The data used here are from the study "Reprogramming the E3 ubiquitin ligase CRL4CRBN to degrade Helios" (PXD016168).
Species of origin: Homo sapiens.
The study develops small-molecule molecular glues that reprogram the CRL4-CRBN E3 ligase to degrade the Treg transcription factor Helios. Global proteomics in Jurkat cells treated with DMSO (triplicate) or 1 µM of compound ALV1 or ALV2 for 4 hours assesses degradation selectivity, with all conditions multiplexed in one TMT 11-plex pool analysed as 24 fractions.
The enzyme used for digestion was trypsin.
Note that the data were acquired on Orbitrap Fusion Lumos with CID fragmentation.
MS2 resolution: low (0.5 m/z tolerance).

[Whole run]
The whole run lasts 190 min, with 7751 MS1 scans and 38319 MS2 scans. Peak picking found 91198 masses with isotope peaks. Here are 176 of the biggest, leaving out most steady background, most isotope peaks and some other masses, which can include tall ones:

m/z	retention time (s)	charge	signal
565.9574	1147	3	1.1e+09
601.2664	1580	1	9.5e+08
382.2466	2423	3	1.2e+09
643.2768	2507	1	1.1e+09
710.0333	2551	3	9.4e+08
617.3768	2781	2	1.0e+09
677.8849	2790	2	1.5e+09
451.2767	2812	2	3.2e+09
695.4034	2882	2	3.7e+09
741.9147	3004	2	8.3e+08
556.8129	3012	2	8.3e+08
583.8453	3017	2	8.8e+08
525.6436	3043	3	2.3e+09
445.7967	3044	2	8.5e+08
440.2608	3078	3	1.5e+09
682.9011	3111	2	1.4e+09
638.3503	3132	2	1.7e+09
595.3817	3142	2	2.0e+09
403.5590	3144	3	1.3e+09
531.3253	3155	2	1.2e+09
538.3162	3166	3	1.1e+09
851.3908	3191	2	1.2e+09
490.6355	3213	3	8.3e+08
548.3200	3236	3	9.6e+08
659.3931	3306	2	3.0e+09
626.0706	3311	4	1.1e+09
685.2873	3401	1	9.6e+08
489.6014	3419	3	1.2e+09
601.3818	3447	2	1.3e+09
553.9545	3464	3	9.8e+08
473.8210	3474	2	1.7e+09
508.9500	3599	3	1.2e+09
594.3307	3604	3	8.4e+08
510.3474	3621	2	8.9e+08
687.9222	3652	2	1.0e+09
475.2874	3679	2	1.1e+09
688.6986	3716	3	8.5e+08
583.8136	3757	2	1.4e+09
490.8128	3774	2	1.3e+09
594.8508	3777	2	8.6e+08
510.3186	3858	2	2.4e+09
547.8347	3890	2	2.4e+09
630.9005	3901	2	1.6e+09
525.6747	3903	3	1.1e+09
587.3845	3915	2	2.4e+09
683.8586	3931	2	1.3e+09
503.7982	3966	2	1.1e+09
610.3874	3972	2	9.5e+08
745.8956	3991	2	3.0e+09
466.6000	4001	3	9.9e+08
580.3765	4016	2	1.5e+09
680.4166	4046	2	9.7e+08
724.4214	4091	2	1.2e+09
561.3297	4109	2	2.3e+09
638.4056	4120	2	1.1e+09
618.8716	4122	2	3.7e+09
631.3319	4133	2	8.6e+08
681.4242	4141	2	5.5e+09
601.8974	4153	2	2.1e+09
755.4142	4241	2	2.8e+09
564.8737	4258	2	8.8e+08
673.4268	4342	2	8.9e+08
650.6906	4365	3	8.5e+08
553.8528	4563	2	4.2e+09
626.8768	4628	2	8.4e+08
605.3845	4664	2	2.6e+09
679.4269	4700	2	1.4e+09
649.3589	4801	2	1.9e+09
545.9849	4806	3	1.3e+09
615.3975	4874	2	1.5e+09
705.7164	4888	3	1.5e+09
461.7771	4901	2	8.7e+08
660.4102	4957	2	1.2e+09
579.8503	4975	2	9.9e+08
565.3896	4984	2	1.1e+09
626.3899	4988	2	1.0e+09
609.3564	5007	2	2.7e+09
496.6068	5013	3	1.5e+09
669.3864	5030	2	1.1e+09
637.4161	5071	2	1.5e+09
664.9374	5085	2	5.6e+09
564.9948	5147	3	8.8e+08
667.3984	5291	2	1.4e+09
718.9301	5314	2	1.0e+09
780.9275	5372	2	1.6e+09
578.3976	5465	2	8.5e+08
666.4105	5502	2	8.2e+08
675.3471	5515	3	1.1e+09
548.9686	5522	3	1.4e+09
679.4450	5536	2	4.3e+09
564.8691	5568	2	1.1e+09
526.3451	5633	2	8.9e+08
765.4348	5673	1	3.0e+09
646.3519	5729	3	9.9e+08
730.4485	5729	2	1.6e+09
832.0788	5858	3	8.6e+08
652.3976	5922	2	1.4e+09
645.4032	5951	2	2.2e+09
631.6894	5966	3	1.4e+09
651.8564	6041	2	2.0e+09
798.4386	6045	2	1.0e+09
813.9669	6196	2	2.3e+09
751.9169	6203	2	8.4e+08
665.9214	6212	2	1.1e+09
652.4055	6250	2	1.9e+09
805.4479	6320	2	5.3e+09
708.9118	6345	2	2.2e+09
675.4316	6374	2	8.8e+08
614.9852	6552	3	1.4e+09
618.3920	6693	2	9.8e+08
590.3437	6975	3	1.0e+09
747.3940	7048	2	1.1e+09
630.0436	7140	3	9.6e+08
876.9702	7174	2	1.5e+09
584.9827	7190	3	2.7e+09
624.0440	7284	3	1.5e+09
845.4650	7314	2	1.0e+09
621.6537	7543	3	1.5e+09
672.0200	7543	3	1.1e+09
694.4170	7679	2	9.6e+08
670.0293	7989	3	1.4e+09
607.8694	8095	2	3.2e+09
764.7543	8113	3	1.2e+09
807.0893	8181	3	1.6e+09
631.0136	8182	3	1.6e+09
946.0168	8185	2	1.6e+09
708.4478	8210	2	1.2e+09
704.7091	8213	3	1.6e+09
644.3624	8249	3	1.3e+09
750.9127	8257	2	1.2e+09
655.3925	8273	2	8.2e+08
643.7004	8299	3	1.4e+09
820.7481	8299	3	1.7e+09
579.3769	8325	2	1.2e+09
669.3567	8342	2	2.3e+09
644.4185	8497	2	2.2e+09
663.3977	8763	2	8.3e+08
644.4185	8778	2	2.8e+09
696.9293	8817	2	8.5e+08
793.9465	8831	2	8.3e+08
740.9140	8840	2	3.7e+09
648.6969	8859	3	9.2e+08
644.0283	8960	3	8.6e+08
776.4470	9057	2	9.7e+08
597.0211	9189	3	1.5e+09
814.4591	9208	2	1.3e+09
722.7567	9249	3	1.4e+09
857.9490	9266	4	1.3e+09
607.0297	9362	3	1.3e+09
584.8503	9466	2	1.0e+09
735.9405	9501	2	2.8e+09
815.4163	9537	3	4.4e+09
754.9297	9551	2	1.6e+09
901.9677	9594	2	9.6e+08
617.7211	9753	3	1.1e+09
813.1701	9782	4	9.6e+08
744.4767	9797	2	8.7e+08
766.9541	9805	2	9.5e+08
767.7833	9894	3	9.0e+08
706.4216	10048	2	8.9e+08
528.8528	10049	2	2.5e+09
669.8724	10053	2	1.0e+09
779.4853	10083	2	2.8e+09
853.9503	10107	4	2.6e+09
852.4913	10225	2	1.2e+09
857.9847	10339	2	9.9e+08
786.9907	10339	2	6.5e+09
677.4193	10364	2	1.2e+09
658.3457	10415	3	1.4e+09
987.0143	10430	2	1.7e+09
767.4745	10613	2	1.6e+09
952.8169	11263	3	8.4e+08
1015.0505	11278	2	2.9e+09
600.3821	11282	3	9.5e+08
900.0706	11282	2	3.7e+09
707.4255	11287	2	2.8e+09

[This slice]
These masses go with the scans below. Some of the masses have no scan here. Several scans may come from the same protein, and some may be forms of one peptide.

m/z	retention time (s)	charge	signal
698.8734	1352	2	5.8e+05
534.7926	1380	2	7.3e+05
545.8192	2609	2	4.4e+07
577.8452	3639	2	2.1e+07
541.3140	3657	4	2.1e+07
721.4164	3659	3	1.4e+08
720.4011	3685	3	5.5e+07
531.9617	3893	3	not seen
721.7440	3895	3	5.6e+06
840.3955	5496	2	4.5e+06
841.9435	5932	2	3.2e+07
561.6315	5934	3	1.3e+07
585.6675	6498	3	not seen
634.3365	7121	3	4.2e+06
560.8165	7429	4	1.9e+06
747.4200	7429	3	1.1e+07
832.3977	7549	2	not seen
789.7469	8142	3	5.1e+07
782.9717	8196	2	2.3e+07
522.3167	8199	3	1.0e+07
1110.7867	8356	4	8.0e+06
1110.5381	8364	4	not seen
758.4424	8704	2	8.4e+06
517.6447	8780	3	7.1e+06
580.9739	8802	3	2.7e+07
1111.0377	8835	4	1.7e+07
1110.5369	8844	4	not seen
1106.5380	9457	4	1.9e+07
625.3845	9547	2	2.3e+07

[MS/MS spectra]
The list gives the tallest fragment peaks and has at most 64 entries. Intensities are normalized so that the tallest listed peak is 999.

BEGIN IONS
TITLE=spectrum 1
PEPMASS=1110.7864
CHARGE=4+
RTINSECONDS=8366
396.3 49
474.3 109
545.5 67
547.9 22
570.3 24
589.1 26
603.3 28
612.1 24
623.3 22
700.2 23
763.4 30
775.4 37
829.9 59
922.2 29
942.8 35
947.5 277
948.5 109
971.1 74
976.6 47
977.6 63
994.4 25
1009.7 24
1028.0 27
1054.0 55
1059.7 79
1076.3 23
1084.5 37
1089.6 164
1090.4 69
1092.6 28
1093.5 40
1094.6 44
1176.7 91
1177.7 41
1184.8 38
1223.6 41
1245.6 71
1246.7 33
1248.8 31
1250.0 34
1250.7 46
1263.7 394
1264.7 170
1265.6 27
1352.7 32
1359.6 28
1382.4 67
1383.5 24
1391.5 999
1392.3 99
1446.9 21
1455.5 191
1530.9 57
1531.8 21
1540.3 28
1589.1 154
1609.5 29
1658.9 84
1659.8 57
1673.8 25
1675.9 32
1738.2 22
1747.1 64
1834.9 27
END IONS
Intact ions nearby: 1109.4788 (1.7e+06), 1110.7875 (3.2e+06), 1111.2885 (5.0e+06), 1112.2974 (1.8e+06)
Call: [TMT6plex]-NQMGDSNISSPGLQPSTQLSNLGSTETLEEM[Oxidation]PSGSQDK[TMT6plex] selected as M+1 - 0.45; else [TMT6plex]-NQMGDSNISSPGLQPSTQ[Deamidated]LSNLGSTETLEEM[Oxidation]PSGSQDK[TMT6plex] - 0.20; else [TMT6plex]-NQMGDSNISSPGLQPSTQLSN[Deamidated]LGSTETLEEM[Oxidation]PSGSQDK[TMT6plex] - 0.05; else [TMT6plex]-NQMGDSN[Deamidated]ISSPGLQPSTQLSNLGSTETLEEM[Oxidation]PSGSQDK[TMT6plex] - 0.05
From: mRNA-decapping enzyme 1A (DCP1A, Q9NPI6), if the peptide is right
Peak annotations, assuming the first: 763.4 is y5+ | 947.5 is y7+ | 1094.6 is y8+ | 547.9 is y8++ | 1223.6 is y9+ | 1352.7 is y10+ | 971.1 is y16++ | 1248.8 is y21++ | 1391.5 is y24++ | 1455.5 is y25++ | 1540.3 is y27++ | 1589.1 is y28++ | 1675.9 is y30++ | 603.3 is b3+ | 775.4 is b5+ | 976.6 is b7+ | 1089.6 is b8+ | 1176.7 is b9+ | 1263.7 is b10+ | 1530.9 is b13+ | 1658.9 is b14+ | 1747.1 is b31++ | 1245.6 is b10-H2O+ | 474.3 is y2-NH3+ or y7++ | 948.5 is y7+ isotope | 1177.7 is b9+ isotope | 1264.7 is b10+ isotope | 1531.8 is b13+ isotope | 1659.8 is b14+ isotope

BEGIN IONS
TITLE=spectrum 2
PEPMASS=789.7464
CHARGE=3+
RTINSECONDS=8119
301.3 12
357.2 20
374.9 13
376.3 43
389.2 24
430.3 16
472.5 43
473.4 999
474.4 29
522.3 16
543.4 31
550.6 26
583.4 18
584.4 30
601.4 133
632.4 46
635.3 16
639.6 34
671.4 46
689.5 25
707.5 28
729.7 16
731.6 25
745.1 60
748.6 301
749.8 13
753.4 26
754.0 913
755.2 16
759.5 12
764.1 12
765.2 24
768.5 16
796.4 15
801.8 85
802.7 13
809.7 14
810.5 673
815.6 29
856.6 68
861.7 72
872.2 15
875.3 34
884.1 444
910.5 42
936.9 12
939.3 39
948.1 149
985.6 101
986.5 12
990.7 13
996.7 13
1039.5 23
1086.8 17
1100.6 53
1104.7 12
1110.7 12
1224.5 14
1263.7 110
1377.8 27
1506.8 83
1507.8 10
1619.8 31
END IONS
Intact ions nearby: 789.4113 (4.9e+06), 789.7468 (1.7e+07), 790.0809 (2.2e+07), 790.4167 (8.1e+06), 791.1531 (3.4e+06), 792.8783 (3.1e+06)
Call: [TMT6plex]-AEIQNAEDYNEIFQPK[TMT6plex] - 0.99
From: Katanin p80 WD40 repeat-containing subunit B1 (KATNB1, Q9BVA0)
Peak annotations: 376.3 is y1+ | 473.4 is y2+ | 601.4 is y3+ | 748.6 is y4+ | 861.7 is y5+ | 1104.7 is y7+ | 430.3 is b2+ | 543.4 is b3+ | 671.4 is b4+ | 856.6 is b6+ | 985.6 is b7+ | 1100.6 is b8+ | 1263.7 is b9+ | 632.4 is b9++ | 1377.8 is b10+ | 689.5 is b10++ | 1506.8 is b11+ | 754.0 is b11++ | 1619.8 is b12+ | 810.5 is b12++ | 884.1 is b13++ | 948.1 is b14++ | 584.4 is y3-NH3+ | 745.1 is b11-H2O++ | 801.8 is b12-H2O++ | 474.4 is y2+ isotope | 986.5 is b7+ isotope | 1507.8 is b11+ isotope

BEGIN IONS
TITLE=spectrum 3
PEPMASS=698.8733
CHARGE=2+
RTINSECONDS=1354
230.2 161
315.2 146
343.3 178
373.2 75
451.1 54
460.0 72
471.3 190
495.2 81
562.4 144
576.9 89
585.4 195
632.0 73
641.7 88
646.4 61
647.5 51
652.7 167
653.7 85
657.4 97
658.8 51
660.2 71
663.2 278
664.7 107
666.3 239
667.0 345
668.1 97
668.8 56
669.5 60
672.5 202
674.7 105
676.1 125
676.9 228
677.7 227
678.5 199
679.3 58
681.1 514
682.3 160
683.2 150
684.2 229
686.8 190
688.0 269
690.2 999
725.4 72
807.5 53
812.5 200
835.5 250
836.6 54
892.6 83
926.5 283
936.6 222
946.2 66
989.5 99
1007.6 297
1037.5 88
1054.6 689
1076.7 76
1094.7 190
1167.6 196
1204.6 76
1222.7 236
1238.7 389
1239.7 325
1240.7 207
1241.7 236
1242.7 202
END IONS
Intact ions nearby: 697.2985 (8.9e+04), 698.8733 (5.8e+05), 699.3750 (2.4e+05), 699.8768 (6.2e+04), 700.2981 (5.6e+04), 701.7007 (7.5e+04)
Call: [TMT6plex]-LQNSYTASQR - 0.99
From: Tight junction-associated protein 1 (TJAP1, Q5JTD0)
Peak annotations: 562.4 is y5+ | 725.4 is y6+ | 812.5 is y7+ | 926.5 is y8+ | 1054.6 is y9+ | 343.3 is b1+ | 471.3 is b2+ | 585.4 is b3+ | 672.5 is b4+ | 835.5 is b5+ | 936.6 is b6+ | 1007.6 is b7+ | 1094.7 is b8+ | 1222.7 is b9+ | 373.2 is y3-NH3+ | 1037.5 is y9-NH3+ | 989.5 is b7-H2O+ | 1076.7 is b8-H2O+ | 1204.6 is b9-H2O+ | 315.2 is a1+ | 807.5 is a5+ | 690.2 is precursor-H2O++ | 836.6 is b5+ isotope

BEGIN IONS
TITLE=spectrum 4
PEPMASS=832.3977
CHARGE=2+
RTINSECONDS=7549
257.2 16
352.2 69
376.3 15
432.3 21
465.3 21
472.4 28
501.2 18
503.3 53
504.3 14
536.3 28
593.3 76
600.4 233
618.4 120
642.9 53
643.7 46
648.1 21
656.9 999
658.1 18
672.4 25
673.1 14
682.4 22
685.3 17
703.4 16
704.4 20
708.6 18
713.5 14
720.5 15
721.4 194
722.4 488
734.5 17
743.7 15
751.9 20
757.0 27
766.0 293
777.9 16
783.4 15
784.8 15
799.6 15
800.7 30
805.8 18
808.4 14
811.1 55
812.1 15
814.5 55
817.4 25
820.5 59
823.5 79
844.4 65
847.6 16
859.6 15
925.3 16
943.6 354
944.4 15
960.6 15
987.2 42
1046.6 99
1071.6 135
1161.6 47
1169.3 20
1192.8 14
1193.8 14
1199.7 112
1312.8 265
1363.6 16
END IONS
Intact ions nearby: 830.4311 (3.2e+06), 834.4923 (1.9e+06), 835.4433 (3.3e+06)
Call: [TMT6plex]-AMADPEVQQIMSD - 0.99
From: Stress-induced-phosphoprotein 1 (STIP1, P31948)
Peak annotations: 352.2 is y3+ | 465.3 is y4+ | 593.3 is y5+ | 721.4 is y6+ | 820.5 is y7+ | 1046.6 is y9+ | 1161.6 is y10+ | 432.3 is b2+ | 503.3 is b3+ | 618.4 is b4+ | 844.4 is b6+ | 943.6 is b7+ | 1071.6 is b8+ | 1199.7 is b9+ | 1312.8 is b10+ | 600.4 is b4-H2O+ | 823.5 is precursor-H2O++ | 504.3 is b3+ isotope | 944.4 is b7+ isotope

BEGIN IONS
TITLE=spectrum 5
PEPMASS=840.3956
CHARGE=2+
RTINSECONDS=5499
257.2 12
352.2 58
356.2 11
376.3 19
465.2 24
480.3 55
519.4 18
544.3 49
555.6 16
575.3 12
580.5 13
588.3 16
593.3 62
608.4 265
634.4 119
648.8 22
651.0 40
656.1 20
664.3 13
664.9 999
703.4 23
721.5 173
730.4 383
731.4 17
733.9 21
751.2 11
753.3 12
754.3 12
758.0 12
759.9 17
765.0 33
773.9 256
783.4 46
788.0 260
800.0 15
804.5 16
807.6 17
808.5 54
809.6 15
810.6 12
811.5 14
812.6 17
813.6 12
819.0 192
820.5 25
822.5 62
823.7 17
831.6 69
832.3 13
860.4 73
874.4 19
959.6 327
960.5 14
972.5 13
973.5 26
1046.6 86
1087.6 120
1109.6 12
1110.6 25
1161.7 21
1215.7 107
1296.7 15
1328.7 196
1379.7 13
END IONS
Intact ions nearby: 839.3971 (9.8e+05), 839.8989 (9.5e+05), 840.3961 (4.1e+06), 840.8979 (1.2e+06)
Relative to scan 4, the neutral mass is about 16.00 Da heavier. The peaks in common include that scan's y3+, y4+, y5+, y6+, y7+, y9+ and y10+. Shifted by that mass: that scan's b4+ to 634.4, b6+ to 860.4, b7+ to 959.6, b8+ to 1087.6, b9+ to 1215.7.
Call: [TMT6plex]-AM[Oxidation]ADPEVQQIMSD - 0.99
From: Stress-induced-phosphoprotein 1 (STIP1, P31948)
Peak annotations: 352.2 is y3+ | 465.2 is y4+ | 593.3 is y5+ | 721.5 is y6+ | 820.5 is y7+ | 1046.6 is y9+ | 1161.7 is y10+ | 634.4 is b4+ | 860.4 is b6+ | 959.6 is b7+ | 1087.6 is b8+ | 1215.7 is b9+ | 1328.7 is b10+ | 831.6 is precursor-H2O++ | 960.5 is b7+ isotope

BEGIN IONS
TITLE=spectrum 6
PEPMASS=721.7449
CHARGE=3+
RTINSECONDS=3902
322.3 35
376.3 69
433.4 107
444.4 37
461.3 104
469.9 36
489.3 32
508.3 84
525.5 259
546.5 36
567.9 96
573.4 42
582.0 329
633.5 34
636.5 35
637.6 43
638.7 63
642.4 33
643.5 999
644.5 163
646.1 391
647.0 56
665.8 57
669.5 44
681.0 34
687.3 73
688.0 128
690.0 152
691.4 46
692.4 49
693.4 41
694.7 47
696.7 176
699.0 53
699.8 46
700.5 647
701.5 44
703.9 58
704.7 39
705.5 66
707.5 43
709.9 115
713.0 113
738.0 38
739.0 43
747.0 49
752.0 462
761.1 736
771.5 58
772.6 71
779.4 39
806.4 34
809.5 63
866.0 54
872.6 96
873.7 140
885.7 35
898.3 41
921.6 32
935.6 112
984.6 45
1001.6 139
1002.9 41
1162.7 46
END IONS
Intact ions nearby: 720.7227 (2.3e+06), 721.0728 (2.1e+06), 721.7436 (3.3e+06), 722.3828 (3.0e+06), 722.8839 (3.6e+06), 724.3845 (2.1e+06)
Call: [TMT6plex]-LTPQHDQIQTQ[Deamidated]PLGK[TMT6plex] - 0.60; else [TMT6plex]-LTPQHDQIQ[Deamidated]TQPLGK[TMT6plex] - 0.35
From: mRNA-decapping enzyme 1A (DCP1A, Q9NPI6)
Peak annotations, assuming the first: 376.3 is y1+ | 433.4 is y2+ | 546.5 is y3+ | 643.5 is y4+ | 322.3 is y4++ | 772.6 is y5+ | 873.7 is y6+ | 1001.6 is y7+ | 444.4 is b2+ | 669.5 is b4+ | 806.4 is b5+ | 921.6 is b6+ | 461.3 is b6++ | 525.5 is b7++ | 1162.7 is b8+ | 582.0 is b8++ | 646.1 is b9++ | 696.7 is b10++ | 761.1 is b11++ | 809.5 is b12++ | 984.6 is y7-NH3+ | 752.0 is b11-H2O++ | 644.5 is y4+ isotope

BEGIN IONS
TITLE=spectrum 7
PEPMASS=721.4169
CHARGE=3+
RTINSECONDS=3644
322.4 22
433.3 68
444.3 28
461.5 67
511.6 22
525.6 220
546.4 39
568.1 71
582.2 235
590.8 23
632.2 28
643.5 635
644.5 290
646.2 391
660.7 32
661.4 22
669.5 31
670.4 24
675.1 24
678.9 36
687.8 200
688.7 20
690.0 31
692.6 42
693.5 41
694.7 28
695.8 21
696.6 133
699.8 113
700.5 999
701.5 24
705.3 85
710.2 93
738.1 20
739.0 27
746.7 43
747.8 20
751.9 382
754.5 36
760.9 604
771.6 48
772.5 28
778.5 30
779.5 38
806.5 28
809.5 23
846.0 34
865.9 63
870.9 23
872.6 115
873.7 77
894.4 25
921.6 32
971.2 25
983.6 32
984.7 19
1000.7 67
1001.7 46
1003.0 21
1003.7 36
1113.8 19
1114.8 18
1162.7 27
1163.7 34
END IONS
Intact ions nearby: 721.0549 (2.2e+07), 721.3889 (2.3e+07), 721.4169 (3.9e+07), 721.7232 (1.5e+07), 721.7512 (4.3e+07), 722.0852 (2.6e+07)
Call: [TMT6plex]-LTPQHDQIQTQPLGK[TMT6plex] - 0.99
From: mRNA-decapping enzyme 1A (DCP1A, Q9NPI6)
Peak annotations: 433.3 is y2+ | 546.4 is y3+ | 643.5 is y4+ | 771.6 is y5+ | 872.6 is y6+ | 1000.7 is y7+ | 1113.8 is y8+ | 678.9 is y10++ | 444.3 is b2+ | 669.5 is b4+ | 806.5 is b5+ | 921.6 is b6+ | 525.6 is b7++ | 1162.7 is b8+ | 582.2 is b8++ | 646.2 is b9++ | 696.6 is b10++ | 760.9 is b11++ | 754.5 is y5-NH3+ | 983.6 is y7-NH3+ | 687.8 is b10-H2O++ or b10-NH3++ | 644.5 is y4+ isotope | 772.5 is y5+ isotope | 873.7 is y6+ isotope | 984.7 is y7-NH3+ isotope | 1001.7 is y7+ isotope

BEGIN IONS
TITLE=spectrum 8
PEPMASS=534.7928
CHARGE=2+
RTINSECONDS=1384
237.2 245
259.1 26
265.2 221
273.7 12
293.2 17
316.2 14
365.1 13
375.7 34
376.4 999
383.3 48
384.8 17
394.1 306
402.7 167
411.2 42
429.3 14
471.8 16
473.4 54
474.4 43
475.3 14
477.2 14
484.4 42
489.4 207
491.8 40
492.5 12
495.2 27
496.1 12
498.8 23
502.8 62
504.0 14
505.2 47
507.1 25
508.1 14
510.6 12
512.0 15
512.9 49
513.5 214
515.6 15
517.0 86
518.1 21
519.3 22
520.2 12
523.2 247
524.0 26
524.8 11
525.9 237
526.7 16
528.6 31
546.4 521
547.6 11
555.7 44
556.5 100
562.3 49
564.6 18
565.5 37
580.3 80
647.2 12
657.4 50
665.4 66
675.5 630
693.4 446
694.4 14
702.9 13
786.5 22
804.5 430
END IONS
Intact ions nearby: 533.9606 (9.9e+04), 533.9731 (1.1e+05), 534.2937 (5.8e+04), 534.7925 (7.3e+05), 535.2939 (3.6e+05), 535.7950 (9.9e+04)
Call: TYEEGLK[TMT6plex] - 0.99
From: Stress-induced-phosphoprotein 1 (STIP1, P31948)
Peak annotations: 376.4 is y1+ | 489.4 is y2+ | 546.4 is y3+ | 675.5 is y4+ | 804.5 is y5+ | 402.7 is y5++ | 484.4 is y6++ | 265.2 is b2+ | 394.1 is b3+ | 523.2 is b4+ | 580.3 is b5+ | 693.4 is b6+ | 657.4 is y4-H2O+ | 786.5 is y5-H2O+ | 505.2 is b4-H2O+ | 562.3 is b5-H2O+ | 237.2 is a2+ | 665.4 is a6+ | 525.9 is precursor-H2O++ | 547.6 is y3+ isotope | 694.4 is b6+ isotope

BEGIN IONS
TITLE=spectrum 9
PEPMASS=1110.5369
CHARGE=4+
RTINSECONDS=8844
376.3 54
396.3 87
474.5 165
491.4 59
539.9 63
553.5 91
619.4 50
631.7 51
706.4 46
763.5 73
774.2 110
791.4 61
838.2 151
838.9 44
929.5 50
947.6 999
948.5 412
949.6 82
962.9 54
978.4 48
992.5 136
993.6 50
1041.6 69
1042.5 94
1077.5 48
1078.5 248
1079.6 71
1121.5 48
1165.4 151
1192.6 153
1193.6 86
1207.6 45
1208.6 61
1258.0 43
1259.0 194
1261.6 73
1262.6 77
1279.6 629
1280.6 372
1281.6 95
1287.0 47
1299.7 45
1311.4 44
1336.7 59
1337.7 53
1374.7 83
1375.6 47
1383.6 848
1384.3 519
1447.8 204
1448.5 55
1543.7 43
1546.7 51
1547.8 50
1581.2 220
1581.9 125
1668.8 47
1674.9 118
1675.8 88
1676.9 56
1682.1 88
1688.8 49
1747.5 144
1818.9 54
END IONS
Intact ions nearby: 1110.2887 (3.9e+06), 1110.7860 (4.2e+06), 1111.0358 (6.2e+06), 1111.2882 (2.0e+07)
Call: [TMT6plex]-NQM[Oxidation]GDSNISSPGLQPSTQLSNLGSTETLEEMPSGSQDK[TMT6plex] - 0.90
From: mRNA-decapping enzyme 1A (DCP1A, Q9NPI6)
Peak annotations: 376.3 is y1+ | 491.4 is y2+ | 706.4 is y4+ | 763.5 is y5+ | 947.6 is y7+ | 474.5 is y7++ | 1078.5 is y8+ | 539.9 is y8++ | 1207.6 is y9+ | 1336.7 is y10+ | 1383.6 is y24++ | 1581.2 is y28++ | 791.4 is b5+ | 396.3 is b5++ | 992.5 is b7+ | 553.5 is b8++ | 1192.6 is b9+ | 1279.6 is b10+ | 1546.7 is b13+ | 774.2 is b13++ | 1674.9 is b14+ | 838.2 is b14++ | 929.5 is y7-H2O+ | 1261.6 is b10-H2O+ | 1262.6 is b10-NH3+ | 1077.5 is a8+ | 948.5 is y7+ isotope | 993.6 is b7+ isotope | 1079.6 is y8+ isotope | 1193.6 is b9+ isotope | 1280.6 is b10+ isotope | 1337.7 is y10+ isotope | 1547.8 is b13+ isotope | 1675.8 is b14+ isotope

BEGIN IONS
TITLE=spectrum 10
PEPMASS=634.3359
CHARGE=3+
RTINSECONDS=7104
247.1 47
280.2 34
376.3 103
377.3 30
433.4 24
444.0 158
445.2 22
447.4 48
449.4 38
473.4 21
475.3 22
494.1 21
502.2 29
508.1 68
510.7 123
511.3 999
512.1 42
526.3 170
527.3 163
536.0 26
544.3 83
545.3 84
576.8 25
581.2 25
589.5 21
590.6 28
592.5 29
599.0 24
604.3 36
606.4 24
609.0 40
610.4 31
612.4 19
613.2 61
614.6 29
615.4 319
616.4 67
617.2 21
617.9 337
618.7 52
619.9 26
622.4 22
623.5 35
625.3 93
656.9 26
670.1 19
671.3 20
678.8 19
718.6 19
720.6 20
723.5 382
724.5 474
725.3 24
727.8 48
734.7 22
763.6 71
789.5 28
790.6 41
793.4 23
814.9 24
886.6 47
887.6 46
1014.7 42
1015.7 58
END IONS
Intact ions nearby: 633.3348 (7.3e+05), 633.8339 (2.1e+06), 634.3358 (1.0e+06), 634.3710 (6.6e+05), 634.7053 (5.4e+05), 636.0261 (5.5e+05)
Call: unknown

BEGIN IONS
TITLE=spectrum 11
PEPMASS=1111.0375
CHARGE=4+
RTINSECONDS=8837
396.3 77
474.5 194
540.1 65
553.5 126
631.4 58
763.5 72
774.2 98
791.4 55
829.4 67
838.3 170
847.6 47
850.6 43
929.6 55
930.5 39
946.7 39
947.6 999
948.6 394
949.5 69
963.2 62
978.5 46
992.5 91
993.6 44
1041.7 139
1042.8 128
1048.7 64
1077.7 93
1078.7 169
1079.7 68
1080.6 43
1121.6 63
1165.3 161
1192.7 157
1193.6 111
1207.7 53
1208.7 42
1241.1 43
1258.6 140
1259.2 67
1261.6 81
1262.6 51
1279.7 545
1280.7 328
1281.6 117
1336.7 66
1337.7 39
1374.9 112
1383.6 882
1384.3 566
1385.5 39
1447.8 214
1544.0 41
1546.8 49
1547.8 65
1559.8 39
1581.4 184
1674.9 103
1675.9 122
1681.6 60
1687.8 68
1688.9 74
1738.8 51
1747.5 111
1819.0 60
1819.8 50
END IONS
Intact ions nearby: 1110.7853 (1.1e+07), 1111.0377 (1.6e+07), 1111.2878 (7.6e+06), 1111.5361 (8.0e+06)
Call: [TMT6plex]-NQM[Oxidation]GDSNISSPGLQPSTQLSN[Deamidated]LGSTETLEEMPSGSQDK[TMT6plex] selected as M+1 - 0.45; else [TMT6plex]-NQM[Oxidation]GDSNISSPGLQ[Deamidated]PSTQLSNLGSTETLEEMPSGSQDK[TMT6plex] selected as M+1 - 0.15; else [TMT6plex]-NQM[Oxidation]GDSNISSPGLQPSTQ[Deamidated]LSNLGSTETLEEMPSGSQDK[TMT6plex] selected as M+1 - 0.15; else [TMT6plex]-NQM[Oxidation]GDSNISSPGLQPSTQLSNLGSTETLEEMPSGSQDK[TMT6plex] selected as M+2 - 0.05
From: mRNA-decapping enzyme 1A (DCP1A, Q9NPI6), if the peptide is right
Peak annotations, assuming the first: 763.5 is y5+ | 850.6 is y6+ | 947.6 is y7+ | 474.5 is y7++ | 1078.7 is y8+ | 540.1 is y8++ | 1207.7 is y9+ | 1336.7 is y10+ | 963.2 is y16++ | 1241.1 is y21++ | 1383.6 is y24++ | 1447.8 is y25++ | 1581.4 is y28++ | 791.4 is b5+ | 992.5 is b7+ | 553.5 is b8++ | 1192.7 is b9+ | 1279.7 is b10+ | 1546.8 is b13+ | 1674.9 is b14+ | 1258.6 is b22++ | 1747.5 is b31++ | 929.6 is y7-H2O+ | 1374.9 is y24-H2O++ | 1261.6 is b10-H2O+ | 1544.0 is b28-H2O++ | 930.5 is y7-H2O+ isotope | 948.6 is y7+ isotope | 993.6 is b7+ isotope | 1079.7 is y8+ isotope | 1193.6 is b9+ isotope | 1208.7 is y9+ isotope | 1280.7 is b10+ isotope | 1337.7 is y10+ isotope | 1675.9 is b14+ isotope

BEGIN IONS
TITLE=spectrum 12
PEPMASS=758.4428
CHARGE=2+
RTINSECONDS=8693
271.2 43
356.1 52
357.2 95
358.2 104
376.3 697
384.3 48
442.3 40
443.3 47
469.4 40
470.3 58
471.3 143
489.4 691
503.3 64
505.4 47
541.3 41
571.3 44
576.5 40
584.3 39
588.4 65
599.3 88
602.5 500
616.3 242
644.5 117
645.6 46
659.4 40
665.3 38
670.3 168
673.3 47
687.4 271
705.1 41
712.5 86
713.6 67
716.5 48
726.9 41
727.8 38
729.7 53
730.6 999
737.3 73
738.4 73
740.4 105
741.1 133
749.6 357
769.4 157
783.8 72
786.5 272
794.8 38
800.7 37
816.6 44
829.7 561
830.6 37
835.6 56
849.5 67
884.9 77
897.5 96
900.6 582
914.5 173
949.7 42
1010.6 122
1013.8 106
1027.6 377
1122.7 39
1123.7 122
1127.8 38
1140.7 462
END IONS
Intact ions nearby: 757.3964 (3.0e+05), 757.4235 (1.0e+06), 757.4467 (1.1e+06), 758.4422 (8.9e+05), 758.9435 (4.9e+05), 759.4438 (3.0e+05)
Call: LDC[Carbamidomethyl]NLAVQLLK[TMT6plex] - 0.99
From: Tight junction-associated protein 1 (TJAP1, Q5JTD0)
Peak annotations: 376.3 is y1+ | 489.4 is y2+ | 602.5 is y3+ | 730.6 is y4+ | 829.7 is y5+ | 900.6 is y6+ | 1013.8 is y7+ | 1127.8 is y8+ | 644.5 is y9++ | 503.3 is b4+ | 616.3 is b5+ | 687.4 is b6+ | 786.5 is b7+ | 914.5 is b8+ | 1027.6 is b9+ | 1140.7 is b10+ | 471.3 is y2-H2O+ | 712.5 is y4-H2O+ | 599.3 is b5-NH3+ | 670.3 is b6-NH3+ | 769.4 is b7-NH3+ | 897.5 is b8-NH3+ | 1010.6 is b9-NH3+ | 1122.7 is b10-H2O+ | 1123.7 is b10-NH3+ | 588.4 is a5+ | 659.4 is a6+ | 749.6 is precursor-H2O++ | 830.6 is y5+ isotope

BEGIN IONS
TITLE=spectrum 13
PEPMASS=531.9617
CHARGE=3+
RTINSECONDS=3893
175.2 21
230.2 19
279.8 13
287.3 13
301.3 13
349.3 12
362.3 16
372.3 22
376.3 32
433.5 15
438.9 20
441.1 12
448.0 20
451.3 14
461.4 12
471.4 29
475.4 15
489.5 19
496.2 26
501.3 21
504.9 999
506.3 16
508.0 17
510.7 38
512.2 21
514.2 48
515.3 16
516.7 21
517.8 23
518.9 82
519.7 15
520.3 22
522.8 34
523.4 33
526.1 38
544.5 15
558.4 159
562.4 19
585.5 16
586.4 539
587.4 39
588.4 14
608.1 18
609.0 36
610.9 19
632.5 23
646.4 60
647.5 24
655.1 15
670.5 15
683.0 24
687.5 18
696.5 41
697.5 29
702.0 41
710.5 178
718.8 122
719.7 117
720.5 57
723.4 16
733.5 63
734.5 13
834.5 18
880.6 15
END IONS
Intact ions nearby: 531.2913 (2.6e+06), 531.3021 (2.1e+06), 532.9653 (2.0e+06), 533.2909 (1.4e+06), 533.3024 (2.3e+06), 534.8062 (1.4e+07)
Call: [TMT6plex]-AAVDFFRPSAQR - 0.99
From: ATP-dependent RNA helicase DDX50 (DDX50, Q9BQ39)
Peak annotations: 175.2 is y1+ | 558.4 is y5+ | 504.9 is y8++ | 372.3 is b2+ | 471.4 is b3+ | 586.4 is b4+ | 733.5 is b5+ | 518.9 is b7++ | 646.4 is b10++ | 710.5 is b11++ | 587.4 is b4+ isotope | 734.5 is b5+ isotope

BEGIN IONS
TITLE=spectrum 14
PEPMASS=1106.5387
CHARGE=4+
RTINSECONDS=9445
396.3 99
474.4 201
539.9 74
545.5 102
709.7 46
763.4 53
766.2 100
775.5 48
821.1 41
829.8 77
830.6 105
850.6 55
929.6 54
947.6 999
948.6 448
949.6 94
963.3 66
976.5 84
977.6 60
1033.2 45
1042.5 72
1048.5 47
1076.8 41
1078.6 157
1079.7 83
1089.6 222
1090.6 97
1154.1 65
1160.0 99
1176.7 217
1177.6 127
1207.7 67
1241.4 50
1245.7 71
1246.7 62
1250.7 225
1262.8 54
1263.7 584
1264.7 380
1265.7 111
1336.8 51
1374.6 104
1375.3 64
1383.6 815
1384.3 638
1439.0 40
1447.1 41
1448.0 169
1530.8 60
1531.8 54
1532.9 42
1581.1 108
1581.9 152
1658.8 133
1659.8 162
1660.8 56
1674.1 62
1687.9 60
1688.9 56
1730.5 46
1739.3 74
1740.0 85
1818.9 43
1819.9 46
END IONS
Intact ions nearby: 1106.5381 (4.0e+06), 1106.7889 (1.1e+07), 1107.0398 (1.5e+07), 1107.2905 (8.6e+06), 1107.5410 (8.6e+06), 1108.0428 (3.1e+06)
Relative to scan 9, the neutral mass is about 15.99 Da lighter. The peaks in common include scan 9's y5+, y7+, y8+, y8++, y9+, y10+, y24++ and y28++. Shifted by that mass, divided by the ion's charge: scan 9's b5+ to 775.5, b7+ to 976.5, b8++ to 545.5, b10+ to 1263.7, b13+ to 1530.8.
Call: [TMT6plex]-NQMGDSNISSPGLQPSTQLSNLGSTETLEEMPSGSQDK[TMT6plex] - 0.90
From: mRNA-decapping enzyme 1A (DCP1A, Q9NPI6)
Peak annotations: 763.4 is y5+ | 850.6 is y6+ | 947.6 is y7+ | 1078.6 is y8+ | 539.9 is y8++ | 1207.7 is y9+ | 1336.8 is y10+ | 1076.8 is y18++ | 1383.6 is y24++ | 1581.1 is y28++ | 775.5 is b5+ | 976.5 is b7+ | 1089.6 is b8+ | 545.5 is b8++ | 1263.7 is b10+ | 1530.8 is b13+ | 766.2 is b13++ | 1658.8 is b14+ | 929.6 is y7-H2O+ | 1245.7 is b10-H2O+ | 474.4 is y7++ or y2-NH3+ | 1176.7 is b9+ or y20++ | 948.6 is y7+ isotope | 977.6 is b7+ isotope | 1079.7 is y8+ isotope | 1090.6 is b8+ isotope | 1264.7 is b10+ isotope | 1531.8 is b13+ isotope

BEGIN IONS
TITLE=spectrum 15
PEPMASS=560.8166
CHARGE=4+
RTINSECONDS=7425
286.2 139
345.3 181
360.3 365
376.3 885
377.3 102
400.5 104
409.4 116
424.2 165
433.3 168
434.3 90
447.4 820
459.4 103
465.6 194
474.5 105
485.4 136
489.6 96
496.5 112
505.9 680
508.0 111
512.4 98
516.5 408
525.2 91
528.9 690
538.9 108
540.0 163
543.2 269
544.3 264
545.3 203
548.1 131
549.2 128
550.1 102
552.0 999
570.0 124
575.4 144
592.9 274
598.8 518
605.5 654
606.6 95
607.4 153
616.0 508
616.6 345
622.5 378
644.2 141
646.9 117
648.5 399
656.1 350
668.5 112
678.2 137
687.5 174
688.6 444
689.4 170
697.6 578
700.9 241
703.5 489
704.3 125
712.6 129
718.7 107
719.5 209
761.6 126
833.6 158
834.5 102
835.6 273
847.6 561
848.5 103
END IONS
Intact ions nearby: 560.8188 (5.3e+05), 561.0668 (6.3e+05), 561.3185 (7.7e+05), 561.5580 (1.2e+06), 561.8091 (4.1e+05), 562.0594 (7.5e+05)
Call: [TMT6plex]-LAAYAQYQATLQNQAK[TMT6plex] - 0.99
From: MBT domain-containing protein 1 (MBTD1, Q05BQ5)
Peak annotations: 376.3 is y1+ | 447.4 is y2+ | 575.4 is y3+ | 516.5 is y7++ | 552.0 is y8++ | 616.0 is y9++ | 697.6 is y10++ | 761.6 is y11++ | 485.4 is b3+ | 648.5 is b4+ | 719.5 is b5+ | 847.6 is b6+ | 570.0 is b8++ | 605.5 is b9++ | 656.1 is b10++ | 712.6 is b11++ | 833.6 is b13++ | 703.5 is b11-H2O++ | 377.3 is y1+ isotope | 848.5 is b6+ isotope

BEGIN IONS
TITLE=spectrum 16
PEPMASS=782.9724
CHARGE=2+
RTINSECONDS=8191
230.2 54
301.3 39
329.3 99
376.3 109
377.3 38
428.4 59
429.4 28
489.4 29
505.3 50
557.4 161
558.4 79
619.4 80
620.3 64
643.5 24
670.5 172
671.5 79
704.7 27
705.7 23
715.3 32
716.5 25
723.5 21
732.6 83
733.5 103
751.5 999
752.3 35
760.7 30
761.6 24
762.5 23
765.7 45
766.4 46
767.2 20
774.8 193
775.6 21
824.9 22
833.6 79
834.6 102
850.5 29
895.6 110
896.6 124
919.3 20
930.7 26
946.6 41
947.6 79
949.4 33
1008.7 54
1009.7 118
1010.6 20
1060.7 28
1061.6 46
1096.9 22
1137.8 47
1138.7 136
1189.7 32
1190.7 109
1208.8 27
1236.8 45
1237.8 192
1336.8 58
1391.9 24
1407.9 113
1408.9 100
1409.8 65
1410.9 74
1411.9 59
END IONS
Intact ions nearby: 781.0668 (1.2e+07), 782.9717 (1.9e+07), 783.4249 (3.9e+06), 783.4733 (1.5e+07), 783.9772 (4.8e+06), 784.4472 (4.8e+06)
Call: [TMT6plex]-VVELYLNEK[TMT6plex] - 0.99
From: Paired amphipathic helix protein Sin3b (SIN3B, O75182)
Peak annotations: 376.3 is y1+ | 505.3 is y2+ | 619.4 is y3+ | 732.6 is y4+ | 895.6 is y5+ | 1008.7 is y6+ | 1137.8 is y7+ | 1236.8 is y8+ | 329.3 is b1+ | 428.4 is b2+ | 557.4 is b3+ | 670.5 is b4+ | 833.6 is b5+ | 946.6 is b6+ | 1060.7 is b7+ | 1189.7 is b8+ | 301.3 is a1+ | 774.8 is precursor-NH3++ | 377.3 is y1+ isotope | 558.4 is b3+ isotope | 671.5 is b4+ isotope

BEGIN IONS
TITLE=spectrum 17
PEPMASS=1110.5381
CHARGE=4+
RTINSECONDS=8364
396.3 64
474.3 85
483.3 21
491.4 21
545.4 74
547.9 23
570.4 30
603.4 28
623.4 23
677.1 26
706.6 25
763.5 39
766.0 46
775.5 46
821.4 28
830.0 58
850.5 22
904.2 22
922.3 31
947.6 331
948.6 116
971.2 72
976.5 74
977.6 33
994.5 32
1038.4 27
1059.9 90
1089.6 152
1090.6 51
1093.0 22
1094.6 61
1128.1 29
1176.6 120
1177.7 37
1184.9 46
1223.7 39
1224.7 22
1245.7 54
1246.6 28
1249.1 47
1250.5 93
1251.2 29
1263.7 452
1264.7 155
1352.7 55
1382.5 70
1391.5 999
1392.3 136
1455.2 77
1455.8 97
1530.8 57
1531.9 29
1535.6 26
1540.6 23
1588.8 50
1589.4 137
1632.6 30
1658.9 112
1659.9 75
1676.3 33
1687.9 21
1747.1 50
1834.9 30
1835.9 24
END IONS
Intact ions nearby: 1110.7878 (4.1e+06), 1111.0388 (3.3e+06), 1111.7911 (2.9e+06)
Same precursor as scan 9, but 8 min earlier. A modification may sit on another residue here, which would move the fragments between the two sites. Shared peaks include that scan's y2+, y4+, y5+ and y7+.
Call: [TMT6plex]-NQMGDSNISSPGLQPSTQLSNLGSTETLEEM[Oxidation]PSGSQDK[TMT6plex] - 0.99
From: mRNA-decapping enzyme 1A (DCP1A, Q9NPI6)
Peak annotations: 491.4 is y2+ | 706.6 is y4+ | 763.5 is y5+ | 850.5 is y6+ | 947.6 is y7+ | 1094.6 is y8+ | 547.9 is y8++ | 1223.7 is y9+ | 1352.7 is y10+ | 971.2 is y16++ | 1391.5 is y24++ | 1540.6 is y27++ | 1588.8 is y28++ | 1632.6 is y29++ | 603.4 is b3+ | 775.5 is b5+ | 976.5 is b7+ | 1089.6 is b8+ | 1176.6 is b9+ | 1263.7 is b10+ | 1530.8 is b13+ | 1658.9 is b14+ | 1250.5 is b22++ | 1747.1 is b31++ | 1245.7 is b10-H2O+ | 474.3 is y2-NH3+ or y7++ | 948.6 is y7+ isotope | 977.6 is b7+ isotope | 1090.6 is b8+ isotope | 1177.7 is b9+ isotope | 1224.7 is y9+ isotope | 1264.7 is b10+ isotope | 1531.9 is b13+ isotope | 1659.9 is b14+ isotope

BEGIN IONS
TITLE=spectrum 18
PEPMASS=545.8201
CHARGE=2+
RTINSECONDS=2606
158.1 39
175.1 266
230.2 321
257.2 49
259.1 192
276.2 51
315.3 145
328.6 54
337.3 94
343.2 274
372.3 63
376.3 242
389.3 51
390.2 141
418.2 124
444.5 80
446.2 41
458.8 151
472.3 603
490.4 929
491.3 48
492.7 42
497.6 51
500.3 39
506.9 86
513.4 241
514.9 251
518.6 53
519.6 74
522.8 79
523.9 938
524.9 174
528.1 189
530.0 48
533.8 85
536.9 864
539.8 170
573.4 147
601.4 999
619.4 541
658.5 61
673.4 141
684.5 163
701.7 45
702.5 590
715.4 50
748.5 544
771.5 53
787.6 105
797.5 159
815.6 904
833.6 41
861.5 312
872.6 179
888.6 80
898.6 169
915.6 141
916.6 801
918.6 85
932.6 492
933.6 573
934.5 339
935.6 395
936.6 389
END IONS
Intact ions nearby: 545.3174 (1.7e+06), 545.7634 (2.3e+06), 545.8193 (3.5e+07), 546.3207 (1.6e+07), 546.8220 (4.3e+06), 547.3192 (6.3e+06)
Call: [TMT6plex]-LEETLTR - 0.99
From: ATP-dependent RNA helicase DDX50 (DDX50, Q9BQ39)
Peak annotations: 175.1 is y1+ | 276.2 is y2+ | 389.3 is y3+ | 490.4 is y4+ | 619.4 is y5+ | 748.5 is y6+ | 343.2 is b1+ | 472.3 is b2+ | 601.4 is b3+ | 702.5 is b4+ | 815.6 is b5+ | 916.6 is b6+ | 158.1 is y1-NH3+ | 259.1 is y2-NH3+ | 372.3 is y3-NH3+ | 684.5 is b4-H2O+ | 797.5 is b5-H2O+ | 898.6 is b6-H2O+ | 315.3 is a1+ | 444.5 is a2+ | 573.4 is a3+ | 787.6 is a5+ | 888.6 is a6+ | 536.9 is precursor-H2O++ | 491.3 is y4+ isotope

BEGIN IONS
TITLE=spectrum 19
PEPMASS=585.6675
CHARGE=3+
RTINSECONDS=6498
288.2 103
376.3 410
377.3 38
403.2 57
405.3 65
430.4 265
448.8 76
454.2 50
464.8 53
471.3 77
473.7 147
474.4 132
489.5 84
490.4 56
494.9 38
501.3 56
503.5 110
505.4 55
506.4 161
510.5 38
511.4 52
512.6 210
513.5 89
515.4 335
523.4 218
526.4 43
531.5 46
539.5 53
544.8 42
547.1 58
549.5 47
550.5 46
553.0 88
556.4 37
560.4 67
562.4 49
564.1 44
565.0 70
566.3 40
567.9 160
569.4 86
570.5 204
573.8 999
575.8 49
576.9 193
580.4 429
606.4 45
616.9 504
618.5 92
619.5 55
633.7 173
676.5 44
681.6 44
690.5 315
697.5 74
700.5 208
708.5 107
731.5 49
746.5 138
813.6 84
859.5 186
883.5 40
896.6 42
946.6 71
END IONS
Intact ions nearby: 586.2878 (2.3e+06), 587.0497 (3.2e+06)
Call: [TMT6plex]-AMVSQISTQGFK[TMT6plex] - 0.99
From: Ubinuclein-2 (UBN2, Q6ZU65)
Peak annotations: 376.3 is y1+ | 523.4 is y2+ | 580.4 is y3+ | 708.5 is y4+ | 896.6 is y6+ | 448.8 is y6++ | 569.4 is y8++ | 531.5 is b3+ | 618.5 is b4+ | 746.5 is b5+ | 859.5 is b6+ | 430.4 is b6++ | 946.6 is b7+ | 473.7 is b7++ | 616.9 is b10++ | 506.4 is y2-NH3+ | 515.4 is b8-H2O++ | 503.5 is a3+ | 690.5 is b11++ or y4-H2O+ | 377.3 is y1+ isotope

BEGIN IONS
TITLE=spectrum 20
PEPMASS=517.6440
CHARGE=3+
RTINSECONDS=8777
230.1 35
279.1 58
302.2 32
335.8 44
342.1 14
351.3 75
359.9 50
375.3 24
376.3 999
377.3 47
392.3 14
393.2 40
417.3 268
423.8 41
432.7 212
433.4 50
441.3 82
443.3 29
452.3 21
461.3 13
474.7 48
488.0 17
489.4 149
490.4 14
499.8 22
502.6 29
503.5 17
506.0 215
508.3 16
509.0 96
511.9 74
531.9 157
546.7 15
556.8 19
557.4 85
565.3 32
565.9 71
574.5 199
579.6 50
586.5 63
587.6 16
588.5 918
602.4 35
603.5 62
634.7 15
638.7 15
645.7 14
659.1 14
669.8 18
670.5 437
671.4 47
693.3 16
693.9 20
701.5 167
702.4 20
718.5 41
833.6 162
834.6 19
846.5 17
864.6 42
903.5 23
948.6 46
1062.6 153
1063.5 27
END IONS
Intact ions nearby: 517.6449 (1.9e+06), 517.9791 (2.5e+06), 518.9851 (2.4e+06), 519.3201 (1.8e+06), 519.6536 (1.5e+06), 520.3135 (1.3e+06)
Call: [TMT6plex]-MK[TMT6plex]DNDIK[TMT6plex] - 0.80; else [TMT6plex]-MK[TMT6plex]DDNIK[TMT6plex] - 0.15
From: GPI ethanolamine phosphate transferase, stabilizing subunit (PIGF, Q07326), if the peptide is right
Peak annotations, assuming the first: 376.3 is y1+ | 489.4 is y2+ | 1062.6 is b5+ | 531.9 is b5++ | 588.5 is b6++ | 586.5 is y3-H2O+ | 417.3 is y5++ or b3++ | 701.5 is b2-NH3+ or y4-NH3+ | 833.6 is b3+ or y5+ | 377.3 is y1+ isotope | 490.4 is y2+ isotope | 587.6 is y3-H2O+ isotope | 1063.5 is b5+ isotope

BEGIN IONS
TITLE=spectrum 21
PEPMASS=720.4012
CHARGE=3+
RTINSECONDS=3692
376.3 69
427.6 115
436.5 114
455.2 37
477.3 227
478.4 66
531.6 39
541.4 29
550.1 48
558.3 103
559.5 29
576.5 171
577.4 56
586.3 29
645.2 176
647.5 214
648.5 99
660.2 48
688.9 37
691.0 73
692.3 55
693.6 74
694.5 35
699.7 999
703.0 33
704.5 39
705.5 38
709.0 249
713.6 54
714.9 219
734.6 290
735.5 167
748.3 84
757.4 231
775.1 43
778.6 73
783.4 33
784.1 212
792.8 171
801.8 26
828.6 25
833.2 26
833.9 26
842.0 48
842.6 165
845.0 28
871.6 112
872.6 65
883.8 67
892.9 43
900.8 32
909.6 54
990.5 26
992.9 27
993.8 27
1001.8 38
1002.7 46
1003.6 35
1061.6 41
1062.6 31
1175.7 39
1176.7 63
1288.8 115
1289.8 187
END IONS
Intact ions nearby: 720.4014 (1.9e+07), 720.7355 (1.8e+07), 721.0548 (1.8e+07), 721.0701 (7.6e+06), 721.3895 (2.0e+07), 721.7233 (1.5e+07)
Call: [TMT6plex]-LSQYPNENLHSAVTK[TMT6plex] - 0.99
From: von Willebrand factor A domain-containing protein 8 (VWA8, A3KMH1)
Peak annotations: 376.3 is y1+ | 477.3 is y2+ | 576.5 is y3+ | 647.5 is y4+ | 734.6 is y5+ | 871.6 is y6+ | 436.5 is y6++ | 558.3 is b3+ | 1061.6 is b7+ | 1175.7 is b8+ | 1288.8 is b9+ | 645.2 is b9++ | 713.6 is b10++ | 757.4 is b11++ | 842.0 is b13++ | 478.4 is y2+ isotope | 577.4 is y3+ isotope | 648.5 is y4+ isotope | 735.5 is y5+ isotope | 872.6 is y6+ isotope | 1062.6 is b7+ isotope

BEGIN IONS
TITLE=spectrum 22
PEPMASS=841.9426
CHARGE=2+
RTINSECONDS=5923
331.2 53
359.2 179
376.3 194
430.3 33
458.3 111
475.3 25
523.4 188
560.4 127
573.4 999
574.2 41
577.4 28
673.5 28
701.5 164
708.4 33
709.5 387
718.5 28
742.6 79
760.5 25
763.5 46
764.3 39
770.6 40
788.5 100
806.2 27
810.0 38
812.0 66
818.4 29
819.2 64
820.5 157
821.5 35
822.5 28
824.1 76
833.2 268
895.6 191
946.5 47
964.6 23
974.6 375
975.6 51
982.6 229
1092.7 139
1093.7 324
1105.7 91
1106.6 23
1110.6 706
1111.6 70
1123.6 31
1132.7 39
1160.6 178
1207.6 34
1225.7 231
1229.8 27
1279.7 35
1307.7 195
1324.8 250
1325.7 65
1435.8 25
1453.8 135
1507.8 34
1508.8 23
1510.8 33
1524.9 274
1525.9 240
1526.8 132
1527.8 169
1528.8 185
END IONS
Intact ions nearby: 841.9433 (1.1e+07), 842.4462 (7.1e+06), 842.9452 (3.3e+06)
Call: [TMT6plex]-EVDQSGEWFK[TMT6plex] - 0.99
From: MBT domain-containing protein 1 (MBTD1, Q05BQ5)
Peak annotations: 376.3 is y1+ | 523.4 is y2+ | 709.5 is y3+ | 895.6 is y5+ | 982.6 is y6+ | 1110.6 is y7+ | 1225.7 is y8+ | 1324.8 is y9+ | 359.2 is b1+ | 458.3 is b2+ | 573.4 is b3+ | 701.5 is b4+ | 788.5 is b5+ | 974.6 is b7+ | 1160.6 is b8+ | 1307.7 is b9+ | 820.5 is y4-H2O+ | 964.6 is y6-H2O+ | 1092.7 is y7-H2O+ | 1093.7 is y7-NH3+ | 1207.6 is y8-H2O+ | 770.6 is b5-H2O+ | 331.2 is a1+ | 430.3 is a2+ | 673.5 is a4+ | 760.5 is a5+ | 946.5 is a7+ | 1132.7 is a8+ | 1279.7 is a9+ | 833.2 is precursor-H2O++ | 574.2 is b3+ isotope | 975.6 is b7+ isotope | 1111.6 is y7+ isotope | 1325.7 is y9+ isotope

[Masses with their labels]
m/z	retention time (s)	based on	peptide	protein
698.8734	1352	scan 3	[TMT6plex]-LQNSYTASQR	TJAP1
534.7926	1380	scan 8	TYEEGLK[TMT6plex]	STIP1
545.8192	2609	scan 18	[TMT6plex]-LEETLTR	DDX50
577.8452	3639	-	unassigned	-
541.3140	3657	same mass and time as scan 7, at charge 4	[TMT6plex]-LTPQHDQIQTQPLGK[TMT6plex]	DCP1A
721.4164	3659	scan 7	[TMT6plex]-LTPQHDQIQTQPLGK[TMT6plex]	DCP1A
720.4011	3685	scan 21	[TMT6plex]-LSQYPNENLHSAVTK[TMT6plex]	VWA8
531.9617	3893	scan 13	[TMT6plex]-AAVDFFRPSAQR	DDX50
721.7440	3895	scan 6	[TMT6plex]-LTPQHDQIQTQ[Deamidated]PLGK[TMT6plex] (site uncertain)	DCP1A
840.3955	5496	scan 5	[TMT6plex]-AM[Oxidation]ADPEVQQIMSD	STIP1
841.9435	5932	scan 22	[TMT6plex]-EVDQSGEWFK[TMT6plex]	MBTD1
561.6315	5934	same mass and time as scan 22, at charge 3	[TMT6plex]-EVDQSGEWFK[TMT6plex]	MBTD1
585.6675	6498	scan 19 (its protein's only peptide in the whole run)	[TMT6plex]-AMVSQISTQGFK[TMT6plex]	UBN2 (rests on one peptide)
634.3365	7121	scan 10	unassigned	-
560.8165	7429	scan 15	[TMT6plex]-LAAYAQYQATLQNQAK[TMT6plex]	MBTD1
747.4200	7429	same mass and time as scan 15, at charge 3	[TMT6plex]-LAAYAQYQATLQNQAK[TMT6plex]	MBTD1
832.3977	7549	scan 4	[TMT6plex]-AMADPEVQQIMSD	STIP1
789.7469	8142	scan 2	[TMT6plex]-AEIQNAEDYNEIFQPK[TMT6plex]	KATNB1
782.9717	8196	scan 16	[TMT6plex]-VVELYLNEK[TMT6plex]	SIN3B
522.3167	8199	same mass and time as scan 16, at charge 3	[TMT6plex]-VVELYLNEK[TMT6plex]	SIN3B
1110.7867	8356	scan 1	[TMT6plex]-NQMGDSNISSPGLQPSTQLSNLGSTETLEEM[Oxidation]PSGSQDK[TMT6plex] selected as M+1 (only a guess)	DCP1A, if the peptide is right
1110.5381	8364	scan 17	[TMT6plex]-NQMGDSNISSPGLQPSTQLSNLGSTETLEEM[Oxidation]PSGSQDK[TMT6plex]	DCP1A
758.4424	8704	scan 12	LDC[Carbamidomethyl]NLAVQLLK[TMT6plex]	TJAP1
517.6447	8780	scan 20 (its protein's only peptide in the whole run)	[TMT6plex]-MK[TMT6plex]DNDIK[TMT6plex] (uncertain)	PIGF, if the peptide is right (rests on one peptide)
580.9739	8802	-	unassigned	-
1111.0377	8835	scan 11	[TMT6plex]-NQM[Oxidation]GDSNISSPGLQPSTQLSN[Deamidated]LGSTETLEEMPSGSQDK[TMT6plex] selected as M+1 (only a guess)	DCP1A, if the peptide is right
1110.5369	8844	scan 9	[TMT6plex]-NQM[Oxidation]GDSNISSPGLQPSTQLSNLGSTETLEEMPSGSQDK[TMT6plex]	DCP1A
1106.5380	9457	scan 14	[TMT6plex]-NQMGDSNISSPGLQPSTQLSNLGSTETLEEMPSGSQDK[TMT6plex]	DCP1A
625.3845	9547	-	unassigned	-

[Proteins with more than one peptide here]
- Scans 3 and 12: 2 peptides of Tight junction-associated protein 1 (TJAP1, Q5JTD0). These scans cover residues 98-107 and 170-180 of its 557 residues.
- Scans 4, 5 and 8: 2 peptides of Stress-induced-phosphoprotein 1 (STIP1, P31948). These scans cover residues 94-100 and 489-501 of its 543 residues.
- Scans 6, 7, 9, 14 and 17: 2 peptides of mRNA-decapping enzyme 1A (DCP1A, Q9NPI6). These scans cover residues 171-208 and 400-414 of its 582 residues. Scans 1 and 11 may belong here too.
- Scans 13 and 18: 2 peptides of ATP-dependent RNA helicase DDX50 (DDX50, Q9BQ39). These scans cover residues 126-132 and 540-551 of its 737 residues.
- Scans 15 and 22: 2 peptides of MBT domain-containing protein 1 (MBTD1, Q05BQ5). These scans cover residues 116-131 and 376-385 of its 628 residues.